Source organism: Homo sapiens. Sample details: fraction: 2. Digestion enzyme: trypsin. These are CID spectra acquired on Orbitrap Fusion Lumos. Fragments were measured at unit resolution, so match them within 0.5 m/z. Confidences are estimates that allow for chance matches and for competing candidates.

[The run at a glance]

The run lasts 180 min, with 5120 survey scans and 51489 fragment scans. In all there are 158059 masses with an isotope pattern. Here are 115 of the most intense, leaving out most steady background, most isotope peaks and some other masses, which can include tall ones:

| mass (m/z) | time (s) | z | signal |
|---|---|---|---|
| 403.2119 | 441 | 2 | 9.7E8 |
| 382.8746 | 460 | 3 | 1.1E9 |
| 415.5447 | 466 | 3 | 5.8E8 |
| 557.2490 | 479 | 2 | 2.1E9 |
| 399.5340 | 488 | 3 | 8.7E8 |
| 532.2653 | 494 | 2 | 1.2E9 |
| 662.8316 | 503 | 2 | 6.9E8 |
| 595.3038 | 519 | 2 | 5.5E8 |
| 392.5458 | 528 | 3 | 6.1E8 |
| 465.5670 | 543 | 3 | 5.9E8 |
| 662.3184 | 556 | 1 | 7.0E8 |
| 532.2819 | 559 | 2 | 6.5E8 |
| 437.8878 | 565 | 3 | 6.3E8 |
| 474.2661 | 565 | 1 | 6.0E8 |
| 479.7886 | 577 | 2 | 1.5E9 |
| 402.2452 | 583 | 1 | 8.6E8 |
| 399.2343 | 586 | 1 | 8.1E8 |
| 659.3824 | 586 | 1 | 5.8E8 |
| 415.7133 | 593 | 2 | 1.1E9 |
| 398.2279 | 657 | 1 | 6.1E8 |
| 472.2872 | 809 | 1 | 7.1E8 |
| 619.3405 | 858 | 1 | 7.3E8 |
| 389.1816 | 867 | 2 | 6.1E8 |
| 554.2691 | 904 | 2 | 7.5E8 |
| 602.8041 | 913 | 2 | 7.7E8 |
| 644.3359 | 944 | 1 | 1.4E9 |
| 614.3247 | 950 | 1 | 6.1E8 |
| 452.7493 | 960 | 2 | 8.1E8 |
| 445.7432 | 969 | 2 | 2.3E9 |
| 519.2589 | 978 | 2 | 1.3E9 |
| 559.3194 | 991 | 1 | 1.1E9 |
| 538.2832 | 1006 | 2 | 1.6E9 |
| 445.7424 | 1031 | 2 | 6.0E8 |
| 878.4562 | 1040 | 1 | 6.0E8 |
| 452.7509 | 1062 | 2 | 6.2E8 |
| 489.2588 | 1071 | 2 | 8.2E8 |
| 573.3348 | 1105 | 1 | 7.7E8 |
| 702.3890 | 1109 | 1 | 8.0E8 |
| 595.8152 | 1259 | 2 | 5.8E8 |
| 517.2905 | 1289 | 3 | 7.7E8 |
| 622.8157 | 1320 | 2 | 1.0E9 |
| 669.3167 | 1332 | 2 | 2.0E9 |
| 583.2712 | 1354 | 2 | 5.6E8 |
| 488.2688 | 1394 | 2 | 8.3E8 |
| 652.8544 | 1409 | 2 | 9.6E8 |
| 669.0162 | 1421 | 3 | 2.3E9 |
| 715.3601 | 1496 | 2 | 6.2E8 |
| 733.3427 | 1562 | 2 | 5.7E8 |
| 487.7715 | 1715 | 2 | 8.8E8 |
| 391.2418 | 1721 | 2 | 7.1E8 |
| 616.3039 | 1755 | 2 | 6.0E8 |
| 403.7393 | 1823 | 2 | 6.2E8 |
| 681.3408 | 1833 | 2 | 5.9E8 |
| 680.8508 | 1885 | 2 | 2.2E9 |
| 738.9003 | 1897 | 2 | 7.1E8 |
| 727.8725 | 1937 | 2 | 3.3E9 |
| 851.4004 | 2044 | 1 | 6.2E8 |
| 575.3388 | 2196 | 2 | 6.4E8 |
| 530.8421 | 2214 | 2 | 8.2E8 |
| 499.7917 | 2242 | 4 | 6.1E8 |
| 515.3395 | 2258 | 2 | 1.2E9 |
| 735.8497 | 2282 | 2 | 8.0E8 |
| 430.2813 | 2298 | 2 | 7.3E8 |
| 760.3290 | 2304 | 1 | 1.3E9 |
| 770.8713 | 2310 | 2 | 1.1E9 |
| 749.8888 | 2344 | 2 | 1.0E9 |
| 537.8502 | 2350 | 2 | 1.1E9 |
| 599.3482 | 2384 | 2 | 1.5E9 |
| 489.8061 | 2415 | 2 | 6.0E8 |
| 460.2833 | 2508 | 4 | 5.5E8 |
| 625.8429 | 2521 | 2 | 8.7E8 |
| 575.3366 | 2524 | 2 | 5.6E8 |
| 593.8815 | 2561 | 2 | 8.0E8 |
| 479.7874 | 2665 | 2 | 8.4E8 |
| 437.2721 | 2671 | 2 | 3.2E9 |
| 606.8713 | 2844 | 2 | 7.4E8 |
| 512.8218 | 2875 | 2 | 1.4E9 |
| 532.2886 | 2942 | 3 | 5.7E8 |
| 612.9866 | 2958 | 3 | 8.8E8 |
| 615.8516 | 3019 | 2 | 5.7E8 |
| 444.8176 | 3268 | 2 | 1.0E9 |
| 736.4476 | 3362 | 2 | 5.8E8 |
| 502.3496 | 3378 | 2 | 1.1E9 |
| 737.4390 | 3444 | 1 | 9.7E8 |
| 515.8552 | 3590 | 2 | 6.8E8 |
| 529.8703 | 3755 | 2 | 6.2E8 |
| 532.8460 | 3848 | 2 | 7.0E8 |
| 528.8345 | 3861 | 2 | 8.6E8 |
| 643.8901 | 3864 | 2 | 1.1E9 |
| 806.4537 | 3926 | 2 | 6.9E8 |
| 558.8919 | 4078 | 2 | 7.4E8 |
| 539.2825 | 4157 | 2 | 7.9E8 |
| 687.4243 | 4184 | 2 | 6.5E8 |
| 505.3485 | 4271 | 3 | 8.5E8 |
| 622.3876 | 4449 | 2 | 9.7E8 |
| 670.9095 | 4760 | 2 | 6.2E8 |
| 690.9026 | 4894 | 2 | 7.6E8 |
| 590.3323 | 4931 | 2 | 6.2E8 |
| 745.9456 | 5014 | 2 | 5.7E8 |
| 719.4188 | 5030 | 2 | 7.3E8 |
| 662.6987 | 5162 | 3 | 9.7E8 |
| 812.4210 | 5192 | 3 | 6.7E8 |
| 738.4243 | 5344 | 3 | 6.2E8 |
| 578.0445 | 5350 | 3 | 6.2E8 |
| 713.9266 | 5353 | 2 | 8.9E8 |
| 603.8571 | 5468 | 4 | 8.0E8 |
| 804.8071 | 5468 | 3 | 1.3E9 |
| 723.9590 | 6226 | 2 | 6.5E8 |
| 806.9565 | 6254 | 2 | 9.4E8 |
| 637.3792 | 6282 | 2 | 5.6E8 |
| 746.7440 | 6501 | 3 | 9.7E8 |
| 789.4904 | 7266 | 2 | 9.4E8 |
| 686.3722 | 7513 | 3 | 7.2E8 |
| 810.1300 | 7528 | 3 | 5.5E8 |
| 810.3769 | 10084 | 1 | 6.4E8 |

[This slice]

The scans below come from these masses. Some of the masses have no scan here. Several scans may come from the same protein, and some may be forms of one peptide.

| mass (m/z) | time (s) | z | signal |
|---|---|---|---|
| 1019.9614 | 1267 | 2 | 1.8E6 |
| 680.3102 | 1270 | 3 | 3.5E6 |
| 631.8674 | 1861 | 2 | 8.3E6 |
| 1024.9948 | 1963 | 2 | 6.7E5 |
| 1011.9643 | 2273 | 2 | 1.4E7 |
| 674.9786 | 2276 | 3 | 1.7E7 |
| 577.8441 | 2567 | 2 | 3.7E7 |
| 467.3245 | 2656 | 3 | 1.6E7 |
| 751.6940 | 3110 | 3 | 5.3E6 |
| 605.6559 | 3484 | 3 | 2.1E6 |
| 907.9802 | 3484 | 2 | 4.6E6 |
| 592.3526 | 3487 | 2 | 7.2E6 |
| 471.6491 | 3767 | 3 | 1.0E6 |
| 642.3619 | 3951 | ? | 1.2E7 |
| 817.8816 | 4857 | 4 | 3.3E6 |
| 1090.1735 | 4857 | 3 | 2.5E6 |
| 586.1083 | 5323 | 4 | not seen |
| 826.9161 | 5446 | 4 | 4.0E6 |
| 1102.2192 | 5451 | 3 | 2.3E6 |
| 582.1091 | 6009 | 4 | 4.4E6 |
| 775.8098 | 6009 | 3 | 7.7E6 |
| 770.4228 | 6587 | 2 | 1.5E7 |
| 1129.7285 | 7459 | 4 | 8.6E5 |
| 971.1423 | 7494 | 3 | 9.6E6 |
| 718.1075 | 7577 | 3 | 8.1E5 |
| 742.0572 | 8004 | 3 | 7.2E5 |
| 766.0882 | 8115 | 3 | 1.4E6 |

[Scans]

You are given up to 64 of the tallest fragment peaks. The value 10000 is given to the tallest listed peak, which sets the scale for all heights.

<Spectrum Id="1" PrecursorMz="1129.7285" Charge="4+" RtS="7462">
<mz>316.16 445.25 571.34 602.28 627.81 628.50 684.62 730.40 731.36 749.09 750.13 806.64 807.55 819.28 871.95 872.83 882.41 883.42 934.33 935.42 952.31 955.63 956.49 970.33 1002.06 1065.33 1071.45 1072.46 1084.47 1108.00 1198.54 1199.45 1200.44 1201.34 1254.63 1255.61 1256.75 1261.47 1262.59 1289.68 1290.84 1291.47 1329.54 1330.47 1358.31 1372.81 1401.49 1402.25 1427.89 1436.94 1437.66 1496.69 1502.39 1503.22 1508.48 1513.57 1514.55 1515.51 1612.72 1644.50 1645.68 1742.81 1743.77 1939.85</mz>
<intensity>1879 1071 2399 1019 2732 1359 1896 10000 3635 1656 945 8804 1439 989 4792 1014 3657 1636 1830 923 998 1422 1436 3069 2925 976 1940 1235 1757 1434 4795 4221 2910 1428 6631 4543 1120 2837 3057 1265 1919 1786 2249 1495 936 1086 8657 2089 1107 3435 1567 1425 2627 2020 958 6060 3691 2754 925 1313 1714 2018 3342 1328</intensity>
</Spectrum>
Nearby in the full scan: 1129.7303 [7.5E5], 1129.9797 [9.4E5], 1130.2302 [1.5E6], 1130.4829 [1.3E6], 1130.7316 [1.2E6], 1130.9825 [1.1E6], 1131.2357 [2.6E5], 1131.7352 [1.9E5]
Peptide call: (tmt)-NEEGAPQEGILEDMPVDPDNEAYEMPSEEGYQDYEPEA
Confidence: probable
Source protein: Alpha-synuclein (SNCA, P37840)
Fragment ions:
y3 316.16
y4 445.25
b9 2+ 571.34
b3 602.28
b10 2+ 627.81
b5 730.40
b5 13C 731.36
b12 2+ 749.09
b13 2+ 806.64
b14 2+ 871.95
b7 955.63
y9 1071.45
y9 13C 1072.46
b8 1084.47
y10 1200.44
y10 13C 1201.34
b10 1254.63
b10 13C 1255.61
b22 2+ 1290.84
y11 1329.54
y11 13C 1330.47
b24-H2O 2+ 1427.89
b24 2+ 1436.94
b12 1496.69
b25 2+ 1502.39
y13 1513.57
y13 13C 1514.55
b14 1742.81

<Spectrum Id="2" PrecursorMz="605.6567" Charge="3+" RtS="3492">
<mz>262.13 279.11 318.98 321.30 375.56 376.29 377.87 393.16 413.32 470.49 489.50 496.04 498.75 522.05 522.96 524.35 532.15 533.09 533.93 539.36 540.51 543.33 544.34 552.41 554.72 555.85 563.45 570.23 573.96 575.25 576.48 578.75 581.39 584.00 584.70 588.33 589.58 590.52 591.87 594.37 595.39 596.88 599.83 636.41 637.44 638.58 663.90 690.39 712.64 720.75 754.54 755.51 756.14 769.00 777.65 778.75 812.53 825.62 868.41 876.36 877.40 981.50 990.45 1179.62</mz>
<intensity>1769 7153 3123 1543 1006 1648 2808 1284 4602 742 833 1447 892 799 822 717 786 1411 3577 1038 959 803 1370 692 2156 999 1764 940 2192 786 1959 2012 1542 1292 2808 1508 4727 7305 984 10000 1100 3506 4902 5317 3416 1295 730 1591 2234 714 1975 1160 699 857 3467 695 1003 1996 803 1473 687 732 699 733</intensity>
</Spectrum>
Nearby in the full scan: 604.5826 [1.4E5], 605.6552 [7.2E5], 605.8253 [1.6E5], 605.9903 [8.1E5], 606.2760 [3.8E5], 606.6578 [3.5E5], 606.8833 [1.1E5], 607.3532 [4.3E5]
Peptide call: (tmt)-LSGGPLANGENSNLSR
Confidence: secure
Source protein: Zinc finger protein 318 (ZNF318, Q5VUA4)
Fragment ions:
y2 262.13
b8 2+ 470.49
y4 489.50
y9 2+ 496.04
b9 2+ 498.75
b4 544.34
b10 2+ 563.45
y5 576.48
p-H2O 3+ 599.83
y12 2+ 636.41
b12 2+ 663.90
y6 690.39
b6 754.54
b6 13C 755.51
b14 2+ 777.65
b7 825.62
y8 876.36
y8 13C 877.40
y9 990.45

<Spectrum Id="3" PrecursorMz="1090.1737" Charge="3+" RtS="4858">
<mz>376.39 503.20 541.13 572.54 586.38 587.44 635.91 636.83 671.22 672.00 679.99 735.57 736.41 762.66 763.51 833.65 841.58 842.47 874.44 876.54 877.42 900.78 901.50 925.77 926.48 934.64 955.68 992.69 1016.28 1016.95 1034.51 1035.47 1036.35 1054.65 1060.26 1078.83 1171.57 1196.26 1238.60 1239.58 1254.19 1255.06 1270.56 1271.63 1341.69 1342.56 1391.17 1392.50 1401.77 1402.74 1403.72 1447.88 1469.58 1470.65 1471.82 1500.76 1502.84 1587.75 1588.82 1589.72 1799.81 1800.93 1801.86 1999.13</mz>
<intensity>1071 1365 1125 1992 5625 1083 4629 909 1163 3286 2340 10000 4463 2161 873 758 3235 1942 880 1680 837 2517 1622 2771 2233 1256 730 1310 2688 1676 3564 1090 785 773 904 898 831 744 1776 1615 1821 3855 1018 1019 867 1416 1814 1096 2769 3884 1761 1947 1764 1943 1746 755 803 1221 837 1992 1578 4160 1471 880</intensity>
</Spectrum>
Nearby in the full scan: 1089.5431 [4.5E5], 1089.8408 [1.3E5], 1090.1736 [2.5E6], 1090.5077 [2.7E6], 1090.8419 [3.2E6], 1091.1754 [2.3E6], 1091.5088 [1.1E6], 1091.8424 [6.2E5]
Peptide call: (tmt)-C(cam)IGPGC(cam)C(cam)HVAQPDSVYC(cam)SNDC(cam)ILK(tmt)
Confidence: secure
Source protein: Death-inducer obliterator 1 (DIDO1, Q9BTC0)
Fragment ions:
y1 376.39
b2 503.20
b8 2+ 586.38
b9 2+ 635.91
b11 2+ 735.57
y4 762.66
y4 13C 763.51
b13 2+ 841.58
b6 874.44
y13 2+ 900.78
b15-H2O 2+ 925.77
b15 2+ 934.64
y14-H2O 2+ 955.68
b16 2+ 1016.28
b7 1034.51
b7 13C 1035.47
y7 1078.83
b8 1171.57
y8 1238.60
y8 13C 1239.58
b20 2+ 1254.19
b9 1270.56
b9 13C 1271.63
b10 1341.69
y9 1401.77
b11 1469.58
b11 13C 1470.65
y10 1500.76
y11 1587.75
y11 13C 1588.82
y13 1799.81
y15 1999.13

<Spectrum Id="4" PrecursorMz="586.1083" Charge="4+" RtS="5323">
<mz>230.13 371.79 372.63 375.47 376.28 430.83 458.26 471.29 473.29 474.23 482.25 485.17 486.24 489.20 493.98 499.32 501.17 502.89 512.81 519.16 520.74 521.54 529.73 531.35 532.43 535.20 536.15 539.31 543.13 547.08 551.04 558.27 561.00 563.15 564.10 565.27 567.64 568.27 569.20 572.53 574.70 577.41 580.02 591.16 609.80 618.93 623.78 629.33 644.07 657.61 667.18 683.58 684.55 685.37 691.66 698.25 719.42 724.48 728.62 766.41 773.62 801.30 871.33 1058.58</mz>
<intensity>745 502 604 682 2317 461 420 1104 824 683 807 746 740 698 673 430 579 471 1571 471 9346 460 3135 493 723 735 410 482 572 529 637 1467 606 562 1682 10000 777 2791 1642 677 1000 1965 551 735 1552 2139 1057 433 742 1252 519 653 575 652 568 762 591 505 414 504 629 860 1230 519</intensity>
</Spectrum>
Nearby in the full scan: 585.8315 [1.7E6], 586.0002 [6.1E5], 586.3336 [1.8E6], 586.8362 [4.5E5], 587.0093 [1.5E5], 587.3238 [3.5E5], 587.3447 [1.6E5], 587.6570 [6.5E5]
Peptide call: (tmt)-QDVPK(tmt)PVLTSVM(ox)VPK(tmt)
Confidence: probable
Source protein: Death-inducer obliterator 1 (DIDO1, Q9BTC0)
Fragment ions:
y1 376.28
y2 or b2 473.29
y9 2+ 609.80
y13 3+ 623.78
y4 719.42

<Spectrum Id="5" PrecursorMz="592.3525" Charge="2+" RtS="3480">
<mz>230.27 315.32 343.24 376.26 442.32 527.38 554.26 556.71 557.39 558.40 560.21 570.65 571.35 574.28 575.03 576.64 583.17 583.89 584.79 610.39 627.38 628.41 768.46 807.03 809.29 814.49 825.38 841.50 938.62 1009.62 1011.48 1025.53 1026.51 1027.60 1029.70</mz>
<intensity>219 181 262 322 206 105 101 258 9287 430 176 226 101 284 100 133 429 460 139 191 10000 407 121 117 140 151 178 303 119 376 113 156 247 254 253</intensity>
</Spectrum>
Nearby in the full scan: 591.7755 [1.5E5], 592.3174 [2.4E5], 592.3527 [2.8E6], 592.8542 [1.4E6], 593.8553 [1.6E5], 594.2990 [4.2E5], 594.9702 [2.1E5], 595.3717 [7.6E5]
Peptide call: (tmt)-IVDPNGLAR
Confidence: secure
Source protein: Transcription factor ETV6 (ETV6, P41212)
Fragment ions:
a1 315.32
b1 343.24
b2 442.32
b3 557.39
b3 13C 558.40
y6 627.38
y6 13C 628.41
b5 768.46
y8 841.50
b7 938.62
b8 1009.62

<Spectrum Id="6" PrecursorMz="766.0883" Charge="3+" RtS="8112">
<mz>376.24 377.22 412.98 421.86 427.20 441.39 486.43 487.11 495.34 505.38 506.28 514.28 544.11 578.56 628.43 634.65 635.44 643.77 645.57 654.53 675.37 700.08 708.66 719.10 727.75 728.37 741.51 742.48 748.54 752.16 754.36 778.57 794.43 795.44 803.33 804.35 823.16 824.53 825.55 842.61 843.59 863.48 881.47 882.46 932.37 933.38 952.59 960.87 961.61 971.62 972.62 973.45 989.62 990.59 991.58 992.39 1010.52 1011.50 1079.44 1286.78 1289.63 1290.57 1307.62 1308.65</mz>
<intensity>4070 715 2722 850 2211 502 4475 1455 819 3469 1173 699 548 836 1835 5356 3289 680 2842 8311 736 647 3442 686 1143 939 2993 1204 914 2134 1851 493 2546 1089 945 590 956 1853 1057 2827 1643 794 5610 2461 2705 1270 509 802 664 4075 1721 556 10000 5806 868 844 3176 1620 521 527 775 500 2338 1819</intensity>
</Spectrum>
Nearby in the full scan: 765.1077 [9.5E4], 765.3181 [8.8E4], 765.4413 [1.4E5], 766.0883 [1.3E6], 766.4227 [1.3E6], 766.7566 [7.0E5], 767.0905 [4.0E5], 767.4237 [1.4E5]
Peptide call: (tmt)-ITAIITFPSLESC(cam)EEK(tmt)
Confidence: secure
Source protein: WD repeat-containing protein 41 (WDR41, Q9HAD4)
Fragment ions:
y1 376.24
y1 13C 377.22
b6 2+ 421.86
y5 2+ 441.39
y2 505.38
y2 13C 506.28
b8 2+ 544.11
b9-H2O 2+ 578.56
b4 628.43
y9-H2O 2+ 645.57
y9 2+ 654.53
b11 2+ 708.66
y10-H2O 2+ 719.10
y10 2+ 727.75
b5 741.51
b5 13C 742.48
b12 2+ 752.16
y11 2+ 778.57
y4 794.43
y4 13C 795.44
b13-H2O 2+ 823.16
b6-H2O 824.53
b6-H2O 13C 825.55
b6 842.61
b6 13C 843.59
y5-H2O 863.48
y5 881.47
y5 13C 882.46
b7-H2O 971.62
b7-H2O 13C 972.62
b7 989.62
b7 13C 990.59
y6 1010.52
y6 13C 1011.50
b10 1286.78
y9-H2O 1289.63
y9-H2O 13C 1290.57
y9 1307.62
y9 13C 1308.65

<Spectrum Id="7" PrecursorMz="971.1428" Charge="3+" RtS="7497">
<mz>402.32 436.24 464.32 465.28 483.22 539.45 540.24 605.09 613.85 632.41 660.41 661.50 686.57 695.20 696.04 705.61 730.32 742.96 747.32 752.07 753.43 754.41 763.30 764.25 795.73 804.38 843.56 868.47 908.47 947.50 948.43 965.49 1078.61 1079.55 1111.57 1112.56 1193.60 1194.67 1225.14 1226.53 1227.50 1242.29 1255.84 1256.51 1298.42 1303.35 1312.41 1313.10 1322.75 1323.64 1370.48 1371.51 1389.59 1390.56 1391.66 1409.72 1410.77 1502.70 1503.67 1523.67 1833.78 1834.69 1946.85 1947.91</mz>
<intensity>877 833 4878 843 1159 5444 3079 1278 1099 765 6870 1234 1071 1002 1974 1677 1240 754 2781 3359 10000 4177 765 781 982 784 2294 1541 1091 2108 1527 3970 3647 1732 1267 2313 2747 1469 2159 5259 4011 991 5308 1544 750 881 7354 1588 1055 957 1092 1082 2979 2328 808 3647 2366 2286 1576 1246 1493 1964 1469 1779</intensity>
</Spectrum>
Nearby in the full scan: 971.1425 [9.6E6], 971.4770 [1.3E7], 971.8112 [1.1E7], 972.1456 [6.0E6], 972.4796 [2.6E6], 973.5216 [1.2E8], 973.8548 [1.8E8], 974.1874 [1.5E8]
Peptide call: (tmt)-AYPVSGC(cam)FDYLSEDLPDTIHIGGR
Confidence: secure
Source protein: Death-inducer obliterator 1 (DIDO1, Q9BTC0)
Fragment ions:
y4 402.32
a2 436.24
b2 464.32
b2 13C 465.28
y9 2+ or b7 2+ 483.22
y5 539.45
b9 2+ 613.85
a4 632.41
b4 660.41
b4 13C 661.50
y13 2+ 705.61
b5 747.32
y7 753.43
y7 13C 754.41
b12 2+ 795.73
b6 804.38
y15 2+ 843.56
y8 868.47
b14-H2O 2+ 908.47
y9-H2O 947.50
y9 965.49
y10 1078.61
y10 13C 1079.55
b8 1111.57
y11 1193.60
y11 13C 1194.67
b9 1226.53
b9 13C 1227.50
b20 2+ 1255.84
b21-H2O 2+ 1303.35
b21 2+ 1312.41
y12 1322.75
y12 13C 1323.64
b10 1389.59
b10 13C 1390.56
y13 1409.72
y13 13C 1410.77
b11 1502.70
b11 13C 1503.67
b14 1833.78
b14 13C 1834.69
b15 1946.85

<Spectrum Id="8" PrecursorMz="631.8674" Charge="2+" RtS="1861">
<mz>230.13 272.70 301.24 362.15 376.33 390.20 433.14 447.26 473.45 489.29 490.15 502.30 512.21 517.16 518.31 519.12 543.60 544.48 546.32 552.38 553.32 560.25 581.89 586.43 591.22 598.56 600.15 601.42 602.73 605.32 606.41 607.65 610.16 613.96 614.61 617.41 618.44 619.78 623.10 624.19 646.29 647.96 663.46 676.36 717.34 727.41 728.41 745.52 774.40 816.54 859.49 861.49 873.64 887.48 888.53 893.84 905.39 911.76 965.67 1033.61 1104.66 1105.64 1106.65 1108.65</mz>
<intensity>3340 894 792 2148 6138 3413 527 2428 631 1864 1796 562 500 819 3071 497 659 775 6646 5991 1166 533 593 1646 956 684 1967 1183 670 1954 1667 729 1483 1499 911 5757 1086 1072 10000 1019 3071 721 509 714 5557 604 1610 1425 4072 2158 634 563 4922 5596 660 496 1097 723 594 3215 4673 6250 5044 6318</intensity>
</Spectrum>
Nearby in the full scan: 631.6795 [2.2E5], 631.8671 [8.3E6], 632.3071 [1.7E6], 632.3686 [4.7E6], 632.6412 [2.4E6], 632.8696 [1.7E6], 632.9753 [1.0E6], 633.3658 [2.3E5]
Peptide call: (tmt)-C(cam)GAQAGIK(tmt)
Confidence: secure
Source protein: Death-inducer obliterator 1 (DIDO1, Q9BTC0)
Fragment ions:
a1 362.15
y1 376.33
b1 390.20
b2 447.26
y2 489.29
b3 518.31
b3 13C 519.12
y3 546.32
y4 617.41
y4 13C 618.44
p-H2O 2+ 623.10
b4 646.29
b5 717.34
y5-H2O 727.41
y5-NH3 728.41
y5 745.52
b6 774.40
y6 816.54
a7 859.49
y7 873.64
b7 887.48
b7 13C 888.53

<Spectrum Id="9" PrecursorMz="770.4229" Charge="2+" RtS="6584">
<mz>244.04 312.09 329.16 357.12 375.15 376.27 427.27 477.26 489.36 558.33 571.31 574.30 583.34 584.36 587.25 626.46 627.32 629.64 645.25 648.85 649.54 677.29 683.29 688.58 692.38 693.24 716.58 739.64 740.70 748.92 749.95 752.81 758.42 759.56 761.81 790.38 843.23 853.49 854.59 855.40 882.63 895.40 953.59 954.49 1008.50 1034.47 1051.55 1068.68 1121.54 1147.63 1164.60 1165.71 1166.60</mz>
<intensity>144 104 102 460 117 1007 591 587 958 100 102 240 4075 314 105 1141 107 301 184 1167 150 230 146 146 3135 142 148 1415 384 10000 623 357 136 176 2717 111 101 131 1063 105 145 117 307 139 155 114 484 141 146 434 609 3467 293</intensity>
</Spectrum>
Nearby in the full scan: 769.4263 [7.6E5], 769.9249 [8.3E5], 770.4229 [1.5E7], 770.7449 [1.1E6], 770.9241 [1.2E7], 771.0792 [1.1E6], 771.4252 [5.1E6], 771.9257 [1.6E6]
Peptide call: not identified

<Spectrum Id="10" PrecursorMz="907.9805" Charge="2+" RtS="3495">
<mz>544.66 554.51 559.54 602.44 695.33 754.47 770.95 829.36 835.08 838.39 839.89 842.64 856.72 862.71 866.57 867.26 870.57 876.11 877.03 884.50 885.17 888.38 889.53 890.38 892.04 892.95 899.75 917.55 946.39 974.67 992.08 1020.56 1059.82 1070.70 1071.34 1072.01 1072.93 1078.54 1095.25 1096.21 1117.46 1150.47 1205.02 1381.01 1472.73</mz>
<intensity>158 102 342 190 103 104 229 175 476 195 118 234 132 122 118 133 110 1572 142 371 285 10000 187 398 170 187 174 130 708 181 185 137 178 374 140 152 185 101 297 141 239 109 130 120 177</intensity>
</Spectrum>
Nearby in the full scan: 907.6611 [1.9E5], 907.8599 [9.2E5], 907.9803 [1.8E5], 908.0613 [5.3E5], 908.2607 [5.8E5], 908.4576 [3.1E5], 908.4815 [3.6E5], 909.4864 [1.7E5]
Peptide call: (tmt)-LSGGPLANGENSNLSR
Confidence: probable
Source protein: Zinc finger protein 318 (ZNF318, Q5VUA4)
Fragment ions:
y8 876.11
y8 13C 877.03

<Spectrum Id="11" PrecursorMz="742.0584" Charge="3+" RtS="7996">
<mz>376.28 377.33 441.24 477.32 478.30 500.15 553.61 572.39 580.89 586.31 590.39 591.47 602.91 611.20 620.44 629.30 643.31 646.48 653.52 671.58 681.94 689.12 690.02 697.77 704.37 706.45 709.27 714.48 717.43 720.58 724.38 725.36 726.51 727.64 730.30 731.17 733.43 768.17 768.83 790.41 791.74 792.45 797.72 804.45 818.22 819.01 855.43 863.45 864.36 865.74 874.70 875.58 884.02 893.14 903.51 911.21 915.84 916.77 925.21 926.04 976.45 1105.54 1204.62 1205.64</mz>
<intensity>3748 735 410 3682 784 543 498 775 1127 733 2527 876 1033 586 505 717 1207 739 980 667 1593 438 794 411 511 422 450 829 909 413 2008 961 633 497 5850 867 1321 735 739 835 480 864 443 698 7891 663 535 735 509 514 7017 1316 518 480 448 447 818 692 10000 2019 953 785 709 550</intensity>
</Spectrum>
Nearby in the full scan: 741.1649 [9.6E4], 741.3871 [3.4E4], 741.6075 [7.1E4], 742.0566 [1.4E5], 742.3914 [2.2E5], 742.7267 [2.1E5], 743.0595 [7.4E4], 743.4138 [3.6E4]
Peptide call: (tmt)-DGSMGLWEVTDDVLTK(tmt)
Confidence: secure
Source protein: DDB1- and CUL4-associated factor 12 (DCAF12, Q5T6F0)
Fragment ions:
y1 376.28
y1 13C 377.33
y2 477.32
y2 13C 478.30
y3-H2O 572.39
y3 590.39
y3 13C 591.47
b9 2+ 602.91
b4 620.44
b10 2+ 653.52
b6 790.41
y5 804.45
b13 2+ 818.22
b14 2+ 874.70
b15 2+ 925.21
b7 976.45
b8 1105.54
b9 1204.62
b9 13C 1205.64

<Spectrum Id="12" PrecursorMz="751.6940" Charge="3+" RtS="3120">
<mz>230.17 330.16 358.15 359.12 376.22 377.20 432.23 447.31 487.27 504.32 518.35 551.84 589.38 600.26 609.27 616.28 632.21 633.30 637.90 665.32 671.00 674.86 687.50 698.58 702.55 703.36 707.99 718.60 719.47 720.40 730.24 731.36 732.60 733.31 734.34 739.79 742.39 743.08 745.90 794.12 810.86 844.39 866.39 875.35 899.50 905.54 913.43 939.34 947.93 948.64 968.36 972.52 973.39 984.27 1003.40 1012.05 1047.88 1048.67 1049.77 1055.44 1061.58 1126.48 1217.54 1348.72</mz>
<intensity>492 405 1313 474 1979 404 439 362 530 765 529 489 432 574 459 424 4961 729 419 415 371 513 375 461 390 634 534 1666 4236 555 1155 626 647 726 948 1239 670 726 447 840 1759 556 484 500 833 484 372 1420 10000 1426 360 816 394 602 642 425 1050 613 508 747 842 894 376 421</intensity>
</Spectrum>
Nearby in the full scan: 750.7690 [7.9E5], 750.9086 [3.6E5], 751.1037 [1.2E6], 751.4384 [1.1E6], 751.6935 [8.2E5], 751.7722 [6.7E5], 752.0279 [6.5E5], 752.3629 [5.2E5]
Peptide call: (tmt)-N(deam)SGQNLEEDMGQSEQK(tmt)
Confidence: favoured
Alternative assignments: (tmt)-NSGQN(deam)LEEDMGQSEQK(tmt), outside chance
Source protein: GrpE protein homolog 1, mitochondrial (GRPEL1, Q9HAV7)
Fragment ions, assuming the first:
y1-H2O 358.15
y1 376.22
y1 13C 377.20
b2 432.23
y2 504.32
b8 2+ 551.84
b9 2+ 609.27
y3-NH3 616.28
y9-H2O 2+ or y9-NH3 2+ 632.21
b10 2+ 674.86
b13 2+ 810.86
b6 844.39
b14 2+ 875.35
y6 905.54
b15 2+ 939.34
b9 1217.54
b10 1348.72

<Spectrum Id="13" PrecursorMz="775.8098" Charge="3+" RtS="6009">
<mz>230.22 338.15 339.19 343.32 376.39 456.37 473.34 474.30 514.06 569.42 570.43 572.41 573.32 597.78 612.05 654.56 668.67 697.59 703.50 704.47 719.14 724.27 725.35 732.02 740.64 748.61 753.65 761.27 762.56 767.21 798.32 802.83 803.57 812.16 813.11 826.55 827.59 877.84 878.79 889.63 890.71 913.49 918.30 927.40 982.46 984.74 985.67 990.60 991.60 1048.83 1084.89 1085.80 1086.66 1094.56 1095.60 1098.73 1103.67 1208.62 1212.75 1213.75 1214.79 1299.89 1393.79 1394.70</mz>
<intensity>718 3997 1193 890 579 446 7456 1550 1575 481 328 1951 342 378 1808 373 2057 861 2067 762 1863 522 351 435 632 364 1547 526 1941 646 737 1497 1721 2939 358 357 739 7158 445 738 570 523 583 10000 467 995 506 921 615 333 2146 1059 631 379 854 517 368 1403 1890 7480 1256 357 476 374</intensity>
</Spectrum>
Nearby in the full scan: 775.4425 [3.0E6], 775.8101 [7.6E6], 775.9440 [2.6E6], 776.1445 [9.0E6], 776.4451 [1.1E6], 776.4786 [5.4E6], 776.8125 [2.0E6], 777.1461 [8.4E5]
Peptide call: (tmt)-QDVPK(tmt)PVLTSVMVPK(tmt)
Confidence: secure
Source protein: Death-inducer obliterator 1 (DIDO1, Q9BTC0)
Fragment ions:
y1 376.39
y2 or b2 473.34
b5 2+ 514.06
y3 or b3 572.41
b7 2+ 612.05
b8 2+ 668.67
y4 703.50
y4 13C 704.47
b9 2+ 719.14
b10-H2O 2+ 753.65
b10 2+ 762.56
b11 2+ 812.16
y12 2+ or b12 2+ 877.84
y6 889.63
y13 2+ or b13 2+ 927.40
y14 2+ 984.74
y7 990.60
y7 13C 991.60
y8 1103.67
y10 1299.89

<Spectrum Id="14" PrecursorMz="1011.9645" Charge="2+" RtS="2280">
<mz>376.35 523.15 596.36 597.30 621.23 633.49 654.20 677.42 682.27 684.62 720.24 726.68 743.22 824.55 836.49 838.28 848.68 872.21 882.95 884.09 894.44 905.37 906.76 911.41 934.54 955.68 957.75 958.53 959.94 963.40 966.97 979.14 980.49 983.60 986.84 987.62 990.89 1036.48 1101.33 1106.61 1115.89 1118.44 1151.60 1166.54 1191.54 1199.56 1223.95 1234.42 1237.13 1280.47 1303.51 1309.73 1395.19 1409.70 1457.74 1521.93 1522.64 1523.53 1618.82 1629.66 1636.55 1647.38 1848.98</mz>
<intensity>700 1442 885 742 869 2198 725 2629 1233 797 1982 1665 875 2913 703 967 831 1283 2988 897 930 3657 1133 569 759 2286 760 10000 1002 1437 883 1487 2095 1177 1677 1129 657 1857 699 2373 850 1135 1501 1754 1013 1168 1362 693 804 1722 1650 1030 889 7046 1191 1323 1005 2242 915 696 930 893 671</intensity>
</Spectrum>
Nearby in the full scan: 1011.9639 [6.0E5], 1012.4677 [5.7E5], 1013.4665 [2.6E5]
Peptide call: NSGQNLEEDMGQSEQK(tmt)
Confidence: secure
Source protein: GrpE protein homolog 1, mitochondrial (GRPEL1, Q9HAV7)
Fragment ions:
y1 376.35
b6-H2O 596.36
y3 633.49
y4 720.24
b7 743.22
b8 872.21
y13 2+ 882.95
y6 905.37
y14 2+ 911.41
y7 1036.48
b10-NH3 1101.33
b10 1118.44
y8 1151.60
y9 1280.47
b12 1303.51
y10 1409.70
y11 1522.64
b15-H2O 1629.66
y12 1636.55
b15 1647.38

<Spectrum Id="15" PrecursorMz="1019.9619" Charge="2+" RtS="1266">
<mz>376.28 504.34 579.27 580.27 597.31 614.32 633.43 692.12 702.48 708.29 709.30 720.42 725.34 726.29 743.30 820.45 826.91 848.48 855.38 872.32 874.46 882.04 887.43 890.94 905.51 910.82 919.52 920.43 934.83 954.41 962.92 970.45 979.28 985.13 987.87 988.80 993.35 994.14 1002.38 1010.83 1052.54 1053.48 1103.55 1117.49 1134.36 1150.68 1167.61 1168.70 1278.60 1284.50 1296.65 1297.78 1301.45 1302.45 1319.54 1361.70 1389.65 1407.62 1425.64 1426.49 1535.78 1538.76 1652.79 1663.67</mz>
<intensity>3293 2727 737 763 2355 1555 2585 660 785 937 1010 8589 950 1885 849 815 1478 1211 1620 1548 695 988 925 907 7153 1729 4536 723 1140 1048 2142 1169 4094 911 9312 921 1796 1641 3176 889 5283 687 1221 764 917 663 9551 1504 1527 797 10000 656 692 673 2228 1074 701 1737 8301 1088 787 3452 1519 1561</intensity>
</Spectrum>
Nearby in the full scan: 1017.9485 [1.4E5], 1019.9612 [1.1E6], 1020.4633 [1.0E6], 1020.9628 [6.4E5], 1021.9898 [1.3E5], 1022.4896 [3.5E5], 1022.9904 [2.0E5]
Relative to scan 14, this peptide measures about 15.99 Da heavier. The peaks in common include scan 14's b7, b8, y1, y3, y4 and y6. Shifted by that mass: that scan's b10 to 1134.36, b12 to 1319.54, b15 to 1663.67, y7 to 1052.54, y8 to 1167.61.
Peptide call: NSGQNLEEDM(ox)GQSEQK(tmt)
Confidence: secure
Source protein: GrpE protein homolog 1, mitochondrial (GRPEL1, Q9HAV7)
Fragment ions:
y1 376.28
y2 504.34
b6-NH3 597.31
b6 614.32
y3 633.43
y4-H2O 702.48
y4 720.42
b7-H2O 725.34
b7-NH3 726.29
b7 743.30
y12 2+ 826.91
y5 848.48
b8-NH3 855.38
b8 872.32
y13-H2O 2+ 882.04
y6-H2O 887.43
y13 2+ 890.94
y6 905.51
y14 2+ 919.52
y15 2+ 962.92
b9-NH3 970.45
p-H2O 2+ 1010.83
y7 1052.54
y7 13C 1053.48
b10-NH3 1117.49
b10 1134.36
y8-NH3 1150.68
y8 1167.61
y8 13C 1168.70
y9-H2O 1278.60
y9 1296.65
y9 13C 1297.78
b12-H2O 1301.45
b12 1319.54
b13-NH3 1389.65
y10-H2O 1407.62
y10 1425.64
y10 13C 1426.49
b14 1535.78
y11 1538.76
y12 1652.79
b15 1663.67

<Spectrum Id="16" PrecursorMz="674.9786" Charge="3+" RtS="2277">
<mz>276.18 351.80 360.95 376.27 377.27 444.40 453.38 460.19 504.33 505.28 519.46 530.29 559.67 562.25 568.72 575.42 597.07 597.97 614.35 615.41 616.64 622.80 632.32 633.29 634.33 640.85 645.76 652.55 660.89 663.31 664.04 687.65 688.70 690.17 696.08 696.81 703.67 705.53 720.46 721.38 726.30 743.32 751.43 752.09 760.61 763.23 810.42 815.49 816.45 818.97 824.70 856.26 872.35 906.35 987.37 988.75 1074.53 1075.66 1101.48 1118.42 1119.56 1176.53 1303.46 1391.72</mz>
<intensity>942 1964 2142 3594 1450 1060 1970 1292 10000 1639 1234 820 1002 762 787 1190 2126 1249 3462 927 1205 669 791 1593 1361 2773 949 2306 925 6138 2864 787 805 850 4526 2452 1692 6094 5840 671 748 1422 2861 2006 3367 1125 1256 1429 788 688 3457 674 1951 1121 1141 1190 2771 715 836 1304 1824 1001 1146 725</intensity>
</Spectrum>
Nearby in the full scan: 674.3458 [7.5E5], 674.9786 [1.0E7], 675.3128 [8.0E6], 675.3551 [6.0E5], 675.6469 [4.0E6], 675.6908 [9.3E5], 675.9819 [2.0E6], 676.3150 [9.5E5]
Same neutral mass as scan 14, at another charge and at about the same time. Recurring here: that scan's b7, b8, b10, b12, y1, y3 and y4.
Peptide call: NSGQNLEEDMGQSEQK(tmt)
Confidence: secure
Source protein: GrpE protein homolog 1, mitochondrial (GRPEL1, Q9HAV7)
Fragment ions:
y4 2+ 360.95
y1 376.27
y6 2+ 453.38
y2 504.33
y2 13C 505.28
b10 2+ 559.67
b6 614.35
y3 633.29
y9 2+ 640.85
b12 2+ 652.55
b13 2+ 696.08
y10 2+ 705.53
y4 720.46
y4 13C 721.38
b7-NH3 726.30
b7 743.32
b14-H2O 2+ 751.43
b14 2+ 760.61
b15-H2O 2+ 815.49
y12 2+ 818.97
b15 2+ 824.70
b8 872.35
b9 987.37
b10 1118.42
b12 1303.46
y10-H2O 1391.72

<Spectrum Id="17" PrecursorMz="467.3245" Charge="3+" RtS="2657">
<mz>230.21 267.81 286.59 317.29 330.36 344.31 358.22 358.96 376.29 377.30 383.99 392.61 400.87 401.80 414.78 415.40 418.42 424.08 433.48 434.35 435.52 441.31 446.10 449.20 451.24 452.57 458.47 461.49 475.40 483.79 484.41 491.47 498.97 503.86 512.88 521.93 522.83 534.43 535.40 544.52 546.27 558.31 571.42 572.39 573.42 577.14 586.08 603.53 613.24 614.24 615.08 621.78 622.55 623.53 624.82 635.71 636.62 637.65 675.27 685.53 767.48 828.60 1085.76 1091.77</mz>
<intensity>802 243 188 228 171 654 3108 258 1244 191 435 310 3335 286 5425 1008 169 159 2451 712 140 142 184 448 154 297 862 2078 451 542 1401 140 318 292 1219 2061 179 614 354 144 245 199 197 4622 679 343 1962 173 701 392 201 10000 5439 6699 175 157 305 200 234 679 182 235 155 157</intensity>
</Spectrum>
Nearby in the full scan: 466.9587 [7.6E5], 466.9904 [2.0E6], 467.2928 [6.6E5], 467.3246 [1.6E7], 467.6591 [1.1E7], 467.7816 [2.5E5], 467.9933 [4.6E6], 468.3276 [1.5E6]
Peptide call: (tmt)-GAK(tmt)LPVK(tmt)
Confidence: secure
Source protein: Hepatocyte growth factor receptor (MET, P08581)
Fragment ions:
b2 358.22
y1 376.29
y1 13C 377.30
b4 2+ 414.78
p-H2O 3+ 461.49
y2 475.40
b6-H2O 2+ 503.86
b6 2+ 512.88
y5 2+ 521.93
y3 572.39
y3 13C 573.42
y4 685.53
b4 828.60

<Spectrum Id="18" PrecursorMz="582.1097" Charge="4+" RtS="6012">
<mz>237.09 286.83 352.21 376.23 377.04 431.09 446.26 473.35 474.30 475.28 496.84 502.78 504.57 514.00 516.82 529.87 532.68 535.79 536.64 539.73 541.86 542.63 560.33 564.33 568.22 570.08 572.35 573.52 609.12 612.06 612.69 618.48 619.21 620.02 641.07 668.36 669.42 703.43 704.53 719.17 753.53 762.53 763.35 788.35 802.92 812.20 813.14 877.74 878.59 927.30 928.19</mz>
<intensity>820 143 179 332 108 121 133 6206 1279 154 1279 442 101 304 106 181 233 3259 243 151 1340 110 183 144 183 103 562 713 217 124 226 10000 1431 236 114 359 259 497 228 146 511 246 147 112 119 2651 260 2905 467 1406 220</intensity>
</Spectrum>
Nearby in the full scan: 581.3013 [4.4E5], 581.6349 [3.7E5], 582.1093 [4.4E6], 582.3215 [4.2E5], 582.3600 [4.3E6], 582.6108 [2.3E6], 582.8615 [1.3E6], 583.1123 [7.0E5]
Same neutral mass as scan 13, at another charge and at about the same time. Shared peaks include scan 13's b5 2+, b8 2+, b10 2+, b11 2+, y1 and y4.
Peptide call: (tmt)-QDVPK(tmt)PVLTSVMVPK(tmt)
Confidence: secure
Source protein: Death-inducer obliterator 1 (DIDO1, Q9BTC0)
Fragment ions:
y2 2+ or b2 2+ 237.09
y1 376.23
y1 13C 377.04
y2 473.35
y2 13C 474.30
b5 2+ 514.00
y13 3+ 618.48
b8 2+ 668.36
b4 669.42
y4 703.43
y4 13C 704.53
b10-H2O 2+ 753.53
b10 2+ 762.53
b11 2+ 812.20
y12 2+ or b12 2+ 877.74
y13 2+ or b13 2+ 927.30

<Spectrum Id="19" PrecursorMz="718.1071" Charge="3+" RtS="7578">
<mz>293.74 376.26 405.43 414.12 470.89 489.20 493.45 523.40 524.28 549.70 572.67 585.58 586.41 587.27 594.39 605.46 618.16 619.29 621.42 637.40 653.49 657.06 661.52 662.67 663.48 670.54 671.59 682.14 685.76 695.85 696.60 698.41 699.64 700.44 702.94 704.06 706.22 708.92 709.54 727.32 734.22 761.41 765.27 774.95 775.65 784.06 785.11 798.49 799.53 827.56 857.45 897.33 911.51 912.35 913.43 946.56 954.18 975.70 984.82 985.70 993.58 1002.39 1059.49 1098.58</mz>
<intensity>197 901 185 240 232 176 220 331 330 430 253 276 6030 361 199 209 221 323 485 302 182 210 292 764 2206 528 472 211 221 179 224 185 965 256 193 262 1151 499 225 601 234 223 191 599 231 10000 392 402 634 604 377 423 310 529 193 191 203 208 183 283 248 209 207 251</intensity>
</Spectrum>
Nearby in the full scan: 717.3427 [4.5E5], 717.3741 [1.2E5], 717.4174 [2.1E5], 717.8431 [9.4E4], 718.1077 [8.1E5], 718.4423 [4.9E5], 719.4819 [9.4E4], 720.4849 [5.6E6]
Peptide call: (tmt)-TTPSLQQLNLQLPLK(tmt)
Confidence: secure
Source protein: Hepatocyte growth factor receptor (MET, P08581)
Fragment ions:
y1 376.26
y3 586.41
y3 13C 587.27
b10 2+ 663.48
y4 699.64
b12 2+ 784.06
y5 827.56
b6 857.45
y14 2+ 911.51
b8 1098.58

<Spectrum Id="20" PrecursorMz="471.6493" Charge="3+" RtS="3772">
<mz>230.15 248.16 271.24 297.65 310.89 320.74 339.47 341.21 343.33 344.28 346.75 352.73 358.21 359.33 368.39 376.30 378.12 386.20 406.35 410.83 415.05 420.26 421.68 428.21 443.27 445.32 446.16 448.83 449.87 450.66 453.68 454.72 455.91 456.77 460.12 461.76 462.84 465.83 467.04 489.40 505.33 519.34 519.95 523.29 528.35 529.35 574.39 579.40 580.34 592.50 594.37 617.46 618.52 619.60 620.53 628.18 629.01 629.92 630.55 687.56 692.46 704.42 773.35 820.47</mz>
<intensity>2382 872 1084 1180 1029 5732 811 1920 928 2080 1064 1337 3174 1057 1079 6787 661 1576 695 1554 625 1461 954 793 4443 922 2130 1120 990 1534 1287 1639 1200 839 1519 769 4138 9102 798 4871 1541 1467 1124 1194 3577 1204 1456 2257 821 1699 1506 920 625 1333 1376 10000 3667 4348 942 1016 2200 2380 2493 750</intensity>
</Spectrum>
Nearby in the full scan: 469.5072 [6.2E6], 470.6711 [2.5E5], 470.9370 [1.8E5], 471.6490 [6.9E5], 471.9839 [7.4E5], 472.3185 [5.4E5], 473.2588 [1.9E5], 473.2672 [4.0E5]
Peptide call: (tmt)-RPLLSQLK(tmt)
Confidence: secure
Source protein: Death-inducer obliterator 1 (DIDO1, Q9BTC0)
Fragment ions:
y4 2+ 352.73
a1 or y1-H2O 358.21
y1 376.30
b1 386.20
b6 2+ 462.84
y2 489.40
b7 2+ 519.34
b3-NH3 579.40
b3-NH3 13C 580.34
y3 617.46
y4 704.42

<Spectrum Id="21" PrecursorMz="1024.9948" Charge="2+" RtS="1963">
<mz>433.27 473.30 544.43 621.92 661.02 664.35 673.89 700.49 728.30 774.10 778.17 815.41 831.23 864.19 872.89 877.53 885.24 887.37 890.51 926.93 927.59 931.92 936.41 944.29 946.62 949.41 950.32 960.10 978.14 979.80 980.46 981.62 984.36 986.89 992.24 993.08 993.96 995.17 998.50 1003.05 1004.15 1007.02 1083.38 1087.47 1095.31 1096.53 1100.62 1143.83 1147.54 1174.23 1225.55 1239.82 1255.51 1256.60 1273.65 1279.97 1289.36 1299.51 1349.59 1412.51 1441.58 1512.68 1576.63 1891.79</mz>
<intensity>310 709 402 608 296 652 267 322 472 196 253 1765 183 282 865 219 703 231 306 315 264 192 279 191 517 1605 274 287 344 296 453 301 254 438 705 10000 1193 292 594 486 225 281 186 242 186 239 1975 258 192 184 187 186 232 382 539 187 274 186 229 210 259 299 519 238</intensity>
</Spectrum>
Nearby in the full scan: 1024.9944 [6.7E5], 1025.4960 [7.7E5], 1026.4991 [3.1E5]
Peptide call: (ac)-M(ox)DDK(tmt)GDPSNEEAPK(tmt)
Confidence: probable
Source protein: Death-inducer obliterator 1 (DIDO1, Q9BTC0)
Fragment ions:
y2 473.30
y3 544.43
y11 2+ 815.41
y12 2+ 872.89
b6 949.41
b6 13C 950.32
y8 1100.62
y10-NH3 1255.51
b12 1576.63

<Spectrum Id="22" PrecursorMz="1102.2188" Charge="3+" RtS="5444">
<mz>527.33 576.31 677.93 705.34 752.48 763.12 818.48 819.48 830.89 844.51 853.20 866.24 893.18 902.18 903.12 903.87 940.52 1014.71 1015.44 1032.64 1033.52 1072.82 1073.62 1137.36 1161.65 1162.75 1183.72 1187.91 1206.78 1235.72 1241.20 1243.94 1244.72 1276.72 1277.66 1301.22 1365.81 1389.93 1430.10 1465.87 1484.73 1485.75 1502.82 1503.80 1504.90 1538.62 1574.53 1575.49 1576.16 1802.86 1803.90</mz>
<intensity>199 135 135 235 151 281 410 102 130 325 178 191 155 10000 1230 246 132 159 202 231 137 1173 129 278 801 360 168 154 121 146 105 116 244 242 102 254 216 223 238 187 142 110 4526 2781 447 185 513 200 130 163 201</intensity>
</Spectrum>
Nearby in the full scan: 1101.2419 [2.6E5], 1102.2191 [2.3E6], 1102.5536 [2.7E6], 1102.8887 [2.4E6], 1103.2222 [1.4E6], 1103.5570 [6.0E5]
Peptide call: (tmt)-APEAAAAEREEVAYDPEDETILEEAK(tmt)
Confidence: secure
Source protein: Death-inducer obliterator 1 (DIDO1, Q9BTC0)
Fragment ions:
b3 527.33
y4 705.34
b13 2+ 763.12
y5 818.48
y5 13C 819.48
b14 2+ 844.51
b15 2+ 902.18
b8 940.52
y7 1032.64
y7 13C 1033.52
b18 2+ 1072.82
b19 2+ 1137.36
y8 1161.65
y8 13C 1162.75
y9 1276.72
y9 13C 1277.66
y23 2+ 1389.93
y11 1502.82
y11 13C 1503.80
b15 1802.86
b15 13C 1803.90

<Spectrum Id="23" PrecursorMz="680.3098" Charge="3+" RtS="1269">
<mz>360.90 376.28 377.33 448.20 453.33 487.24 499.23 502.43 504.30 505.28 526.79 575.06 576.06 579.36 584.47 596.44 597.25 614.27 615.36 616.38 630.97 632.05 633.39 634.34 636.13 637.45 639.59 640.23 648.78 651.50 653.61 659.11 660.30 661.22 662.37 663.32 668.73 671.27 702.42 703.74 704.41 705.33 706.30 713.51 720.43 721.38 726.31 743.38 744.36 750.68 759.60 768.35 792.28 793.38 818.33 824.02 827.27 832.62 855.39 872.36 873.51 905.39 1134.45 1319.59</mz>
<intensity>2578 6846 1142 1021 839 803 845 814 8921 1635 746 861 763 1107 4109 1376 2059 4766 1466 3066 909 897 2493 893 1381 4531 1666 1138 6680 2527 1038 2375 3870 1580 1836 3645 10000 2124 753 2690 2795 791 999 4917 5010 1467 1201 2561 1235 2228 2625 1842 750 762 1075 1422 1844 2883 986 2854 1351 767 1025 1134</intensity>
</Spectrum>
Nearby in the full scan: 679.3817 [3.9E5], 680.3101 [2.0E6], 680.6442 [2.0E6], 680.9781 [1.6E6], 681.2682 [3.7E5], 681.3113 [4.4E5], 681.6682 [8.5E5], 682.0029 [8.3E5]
The same neutral mass as scan 15, at another charge and at about the same time. The peaks in common include that scan's b8, b10, b12, y1, y2, y3, y4 and y6.
Peptide call: NSGQNLEEDM(ox)GQSEQK(tmt)
Confidence: secure
Source protein: GrpE protein homolog 1, mitochondrial (GRPEL1, Q9HAV7)
Fragment ions:
y4 2+ 360.90
y1 376.28
y1 13C 377.33
y6 2+ 453.33
y2 504.30
y2 13C 505.28
y7 2+ 526.79
y8 2+ 584.47
b11 2+ 596.44
b6-NH3 597.25
b6 614.27
y3-NH3 616.38
y3 633.39
y3 13C 634.34
y9 2+ 648.78
b12-H2O 2+ 651.50
b12 2+ 660.30
y4-H2O 702.42
b13 2+ 703.74
y10 2+ 713.51
y4 720.43
y4 13C 721.38
b7-NH3 726.31
b7 743.38
b7 13C 744.36
b14 2+ 768.35
b15 2+ 832.62
b8 872.36
b8 13C 873.51
y6 905.39
b10 1134.45
b12 1319.59

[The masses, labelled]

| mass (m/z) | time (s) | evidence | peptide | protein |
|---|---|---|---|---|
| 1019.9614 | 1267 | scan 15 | NSGQNLEEDM(ox)GQSEQK(tmt) | GRPEL1 |
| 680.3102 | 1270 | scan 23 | NSGQNLEEDM(ox)GQSEQK(tmt) | GRPEL1 |
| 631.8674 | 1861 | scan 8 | (tmt)-C(cam)GAQAGIK(tmt) | DIDO1 |
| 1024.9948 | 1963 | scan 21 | (ac)-M(ox)DDK(tmt)GDPSNEEAPK(tmt) | DIDO1 |
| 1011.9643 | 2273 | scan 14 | NSGQNLEEDMGQSEQK(tmt) | GRPEL1 |
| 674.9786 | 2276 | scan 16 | NSGQNLEEDMGQSEQK(tmt) | GRPEL1 |
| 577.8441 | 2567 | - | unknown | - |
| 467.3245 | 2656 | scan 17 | (tmt)-GAK(tmt)LPVK(tmt) | MET |
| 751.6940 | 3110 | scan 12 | (tmt)-N(deam)SGQNLEEDMGQSEQK(tmt) (site uncertain) | GRPEL1 |
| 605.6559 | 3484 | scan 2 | (tmt)-LSGGPLANGENSNLSR | ZNF318 |
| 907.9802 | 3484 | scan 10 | (tmt)-LSGGPLANGENSNLSR | ZNF318 |
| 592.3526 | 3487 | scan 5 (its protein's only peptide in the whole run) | (tmt)-IVDPNGLAR | ETV6 (rests on one peptide) |
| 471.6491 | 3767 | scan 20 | (tmt)-RPLLSQLK(tmt) | DIDO1 |
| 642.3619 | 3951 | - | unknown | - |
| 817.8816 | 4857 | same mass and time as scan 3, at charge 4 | (tmt)-C(cam)IGPGC(cam)C(cam)HVAQPDSVYC(cam)SNDC(cam)ILK(tmt) | DIDO1 |
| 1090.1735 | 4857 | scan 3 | (tmt)-C(cam)IGPGC(cam)C(cam)HVAQPDSVYC(cam)SNDC(cam)ILK(tmt) | DIDO1 |
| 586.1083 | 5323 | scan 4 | (tmt)-QDVPK(tmt)PVLTSVM(ox)VPK(tmt) | DIDO1 |
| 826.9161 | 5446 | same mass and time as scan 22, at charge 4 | (tmt)-APEAAAAEREEVAYDPEDETILEEAK(tmt) | DIDO1 |
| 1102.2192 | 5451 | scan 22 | (tmt)-APEAAAAEREEVAYDPEDETILEEAK(tmt) | DIDO1 |
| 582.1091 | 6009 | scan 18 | (tmt)-QDVPK(tmt)PVLTSVMVPK(tmt) | DIDO1 |
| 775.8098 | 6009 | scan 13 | (tmt)-QDVPK(tmt)PVLTSVMVPK(tmt) | DIDO1 |
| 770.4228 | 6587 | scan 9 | unknown | - |
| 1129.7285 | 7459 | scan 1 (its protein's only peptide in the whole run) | (tmt)-NEEGAPQEGILEDMPVDPDNEAYEMPSEEGYQDYEPEA | SNCA (rests on one peptide) |
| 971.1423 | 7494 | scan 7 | (tmt)-AYPVSGC(cam)FDYLSEDLPDTIHIGGR | DIDO1 |
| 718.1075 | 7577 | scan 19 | (tmt)-TTPSLQQLNLQLPLK(tmt) | MET |
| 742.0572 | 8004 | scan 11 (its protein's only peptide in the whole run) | (tmt)-DGSMGLWEVTDDVLTK(tmt) | DCAF12 (rests on one peptide) |
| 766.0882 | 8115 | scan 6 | (tmt)-ITAIITFPSLESC(cam)EEK(tmt) | WDR41 |

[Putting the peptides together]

- Scans 3, 4, 7, 8, 13, 18, 20, 21 and 22: 7 peptides of Death-inducer obliterator 1 (DIDO1, Q9BTC0). These scans cover residues 1-14, 397-420, 455-462, 996-1010, 1073-1096, 1413-1438 and 1894-1901 of its 2240 residues.
- Scans 17 and 19: 2 peptides of Hepatocyte growth factor receptor (MET, P08581). These scans cover residues 802-816 and 1242-1248 of its 1390 residues.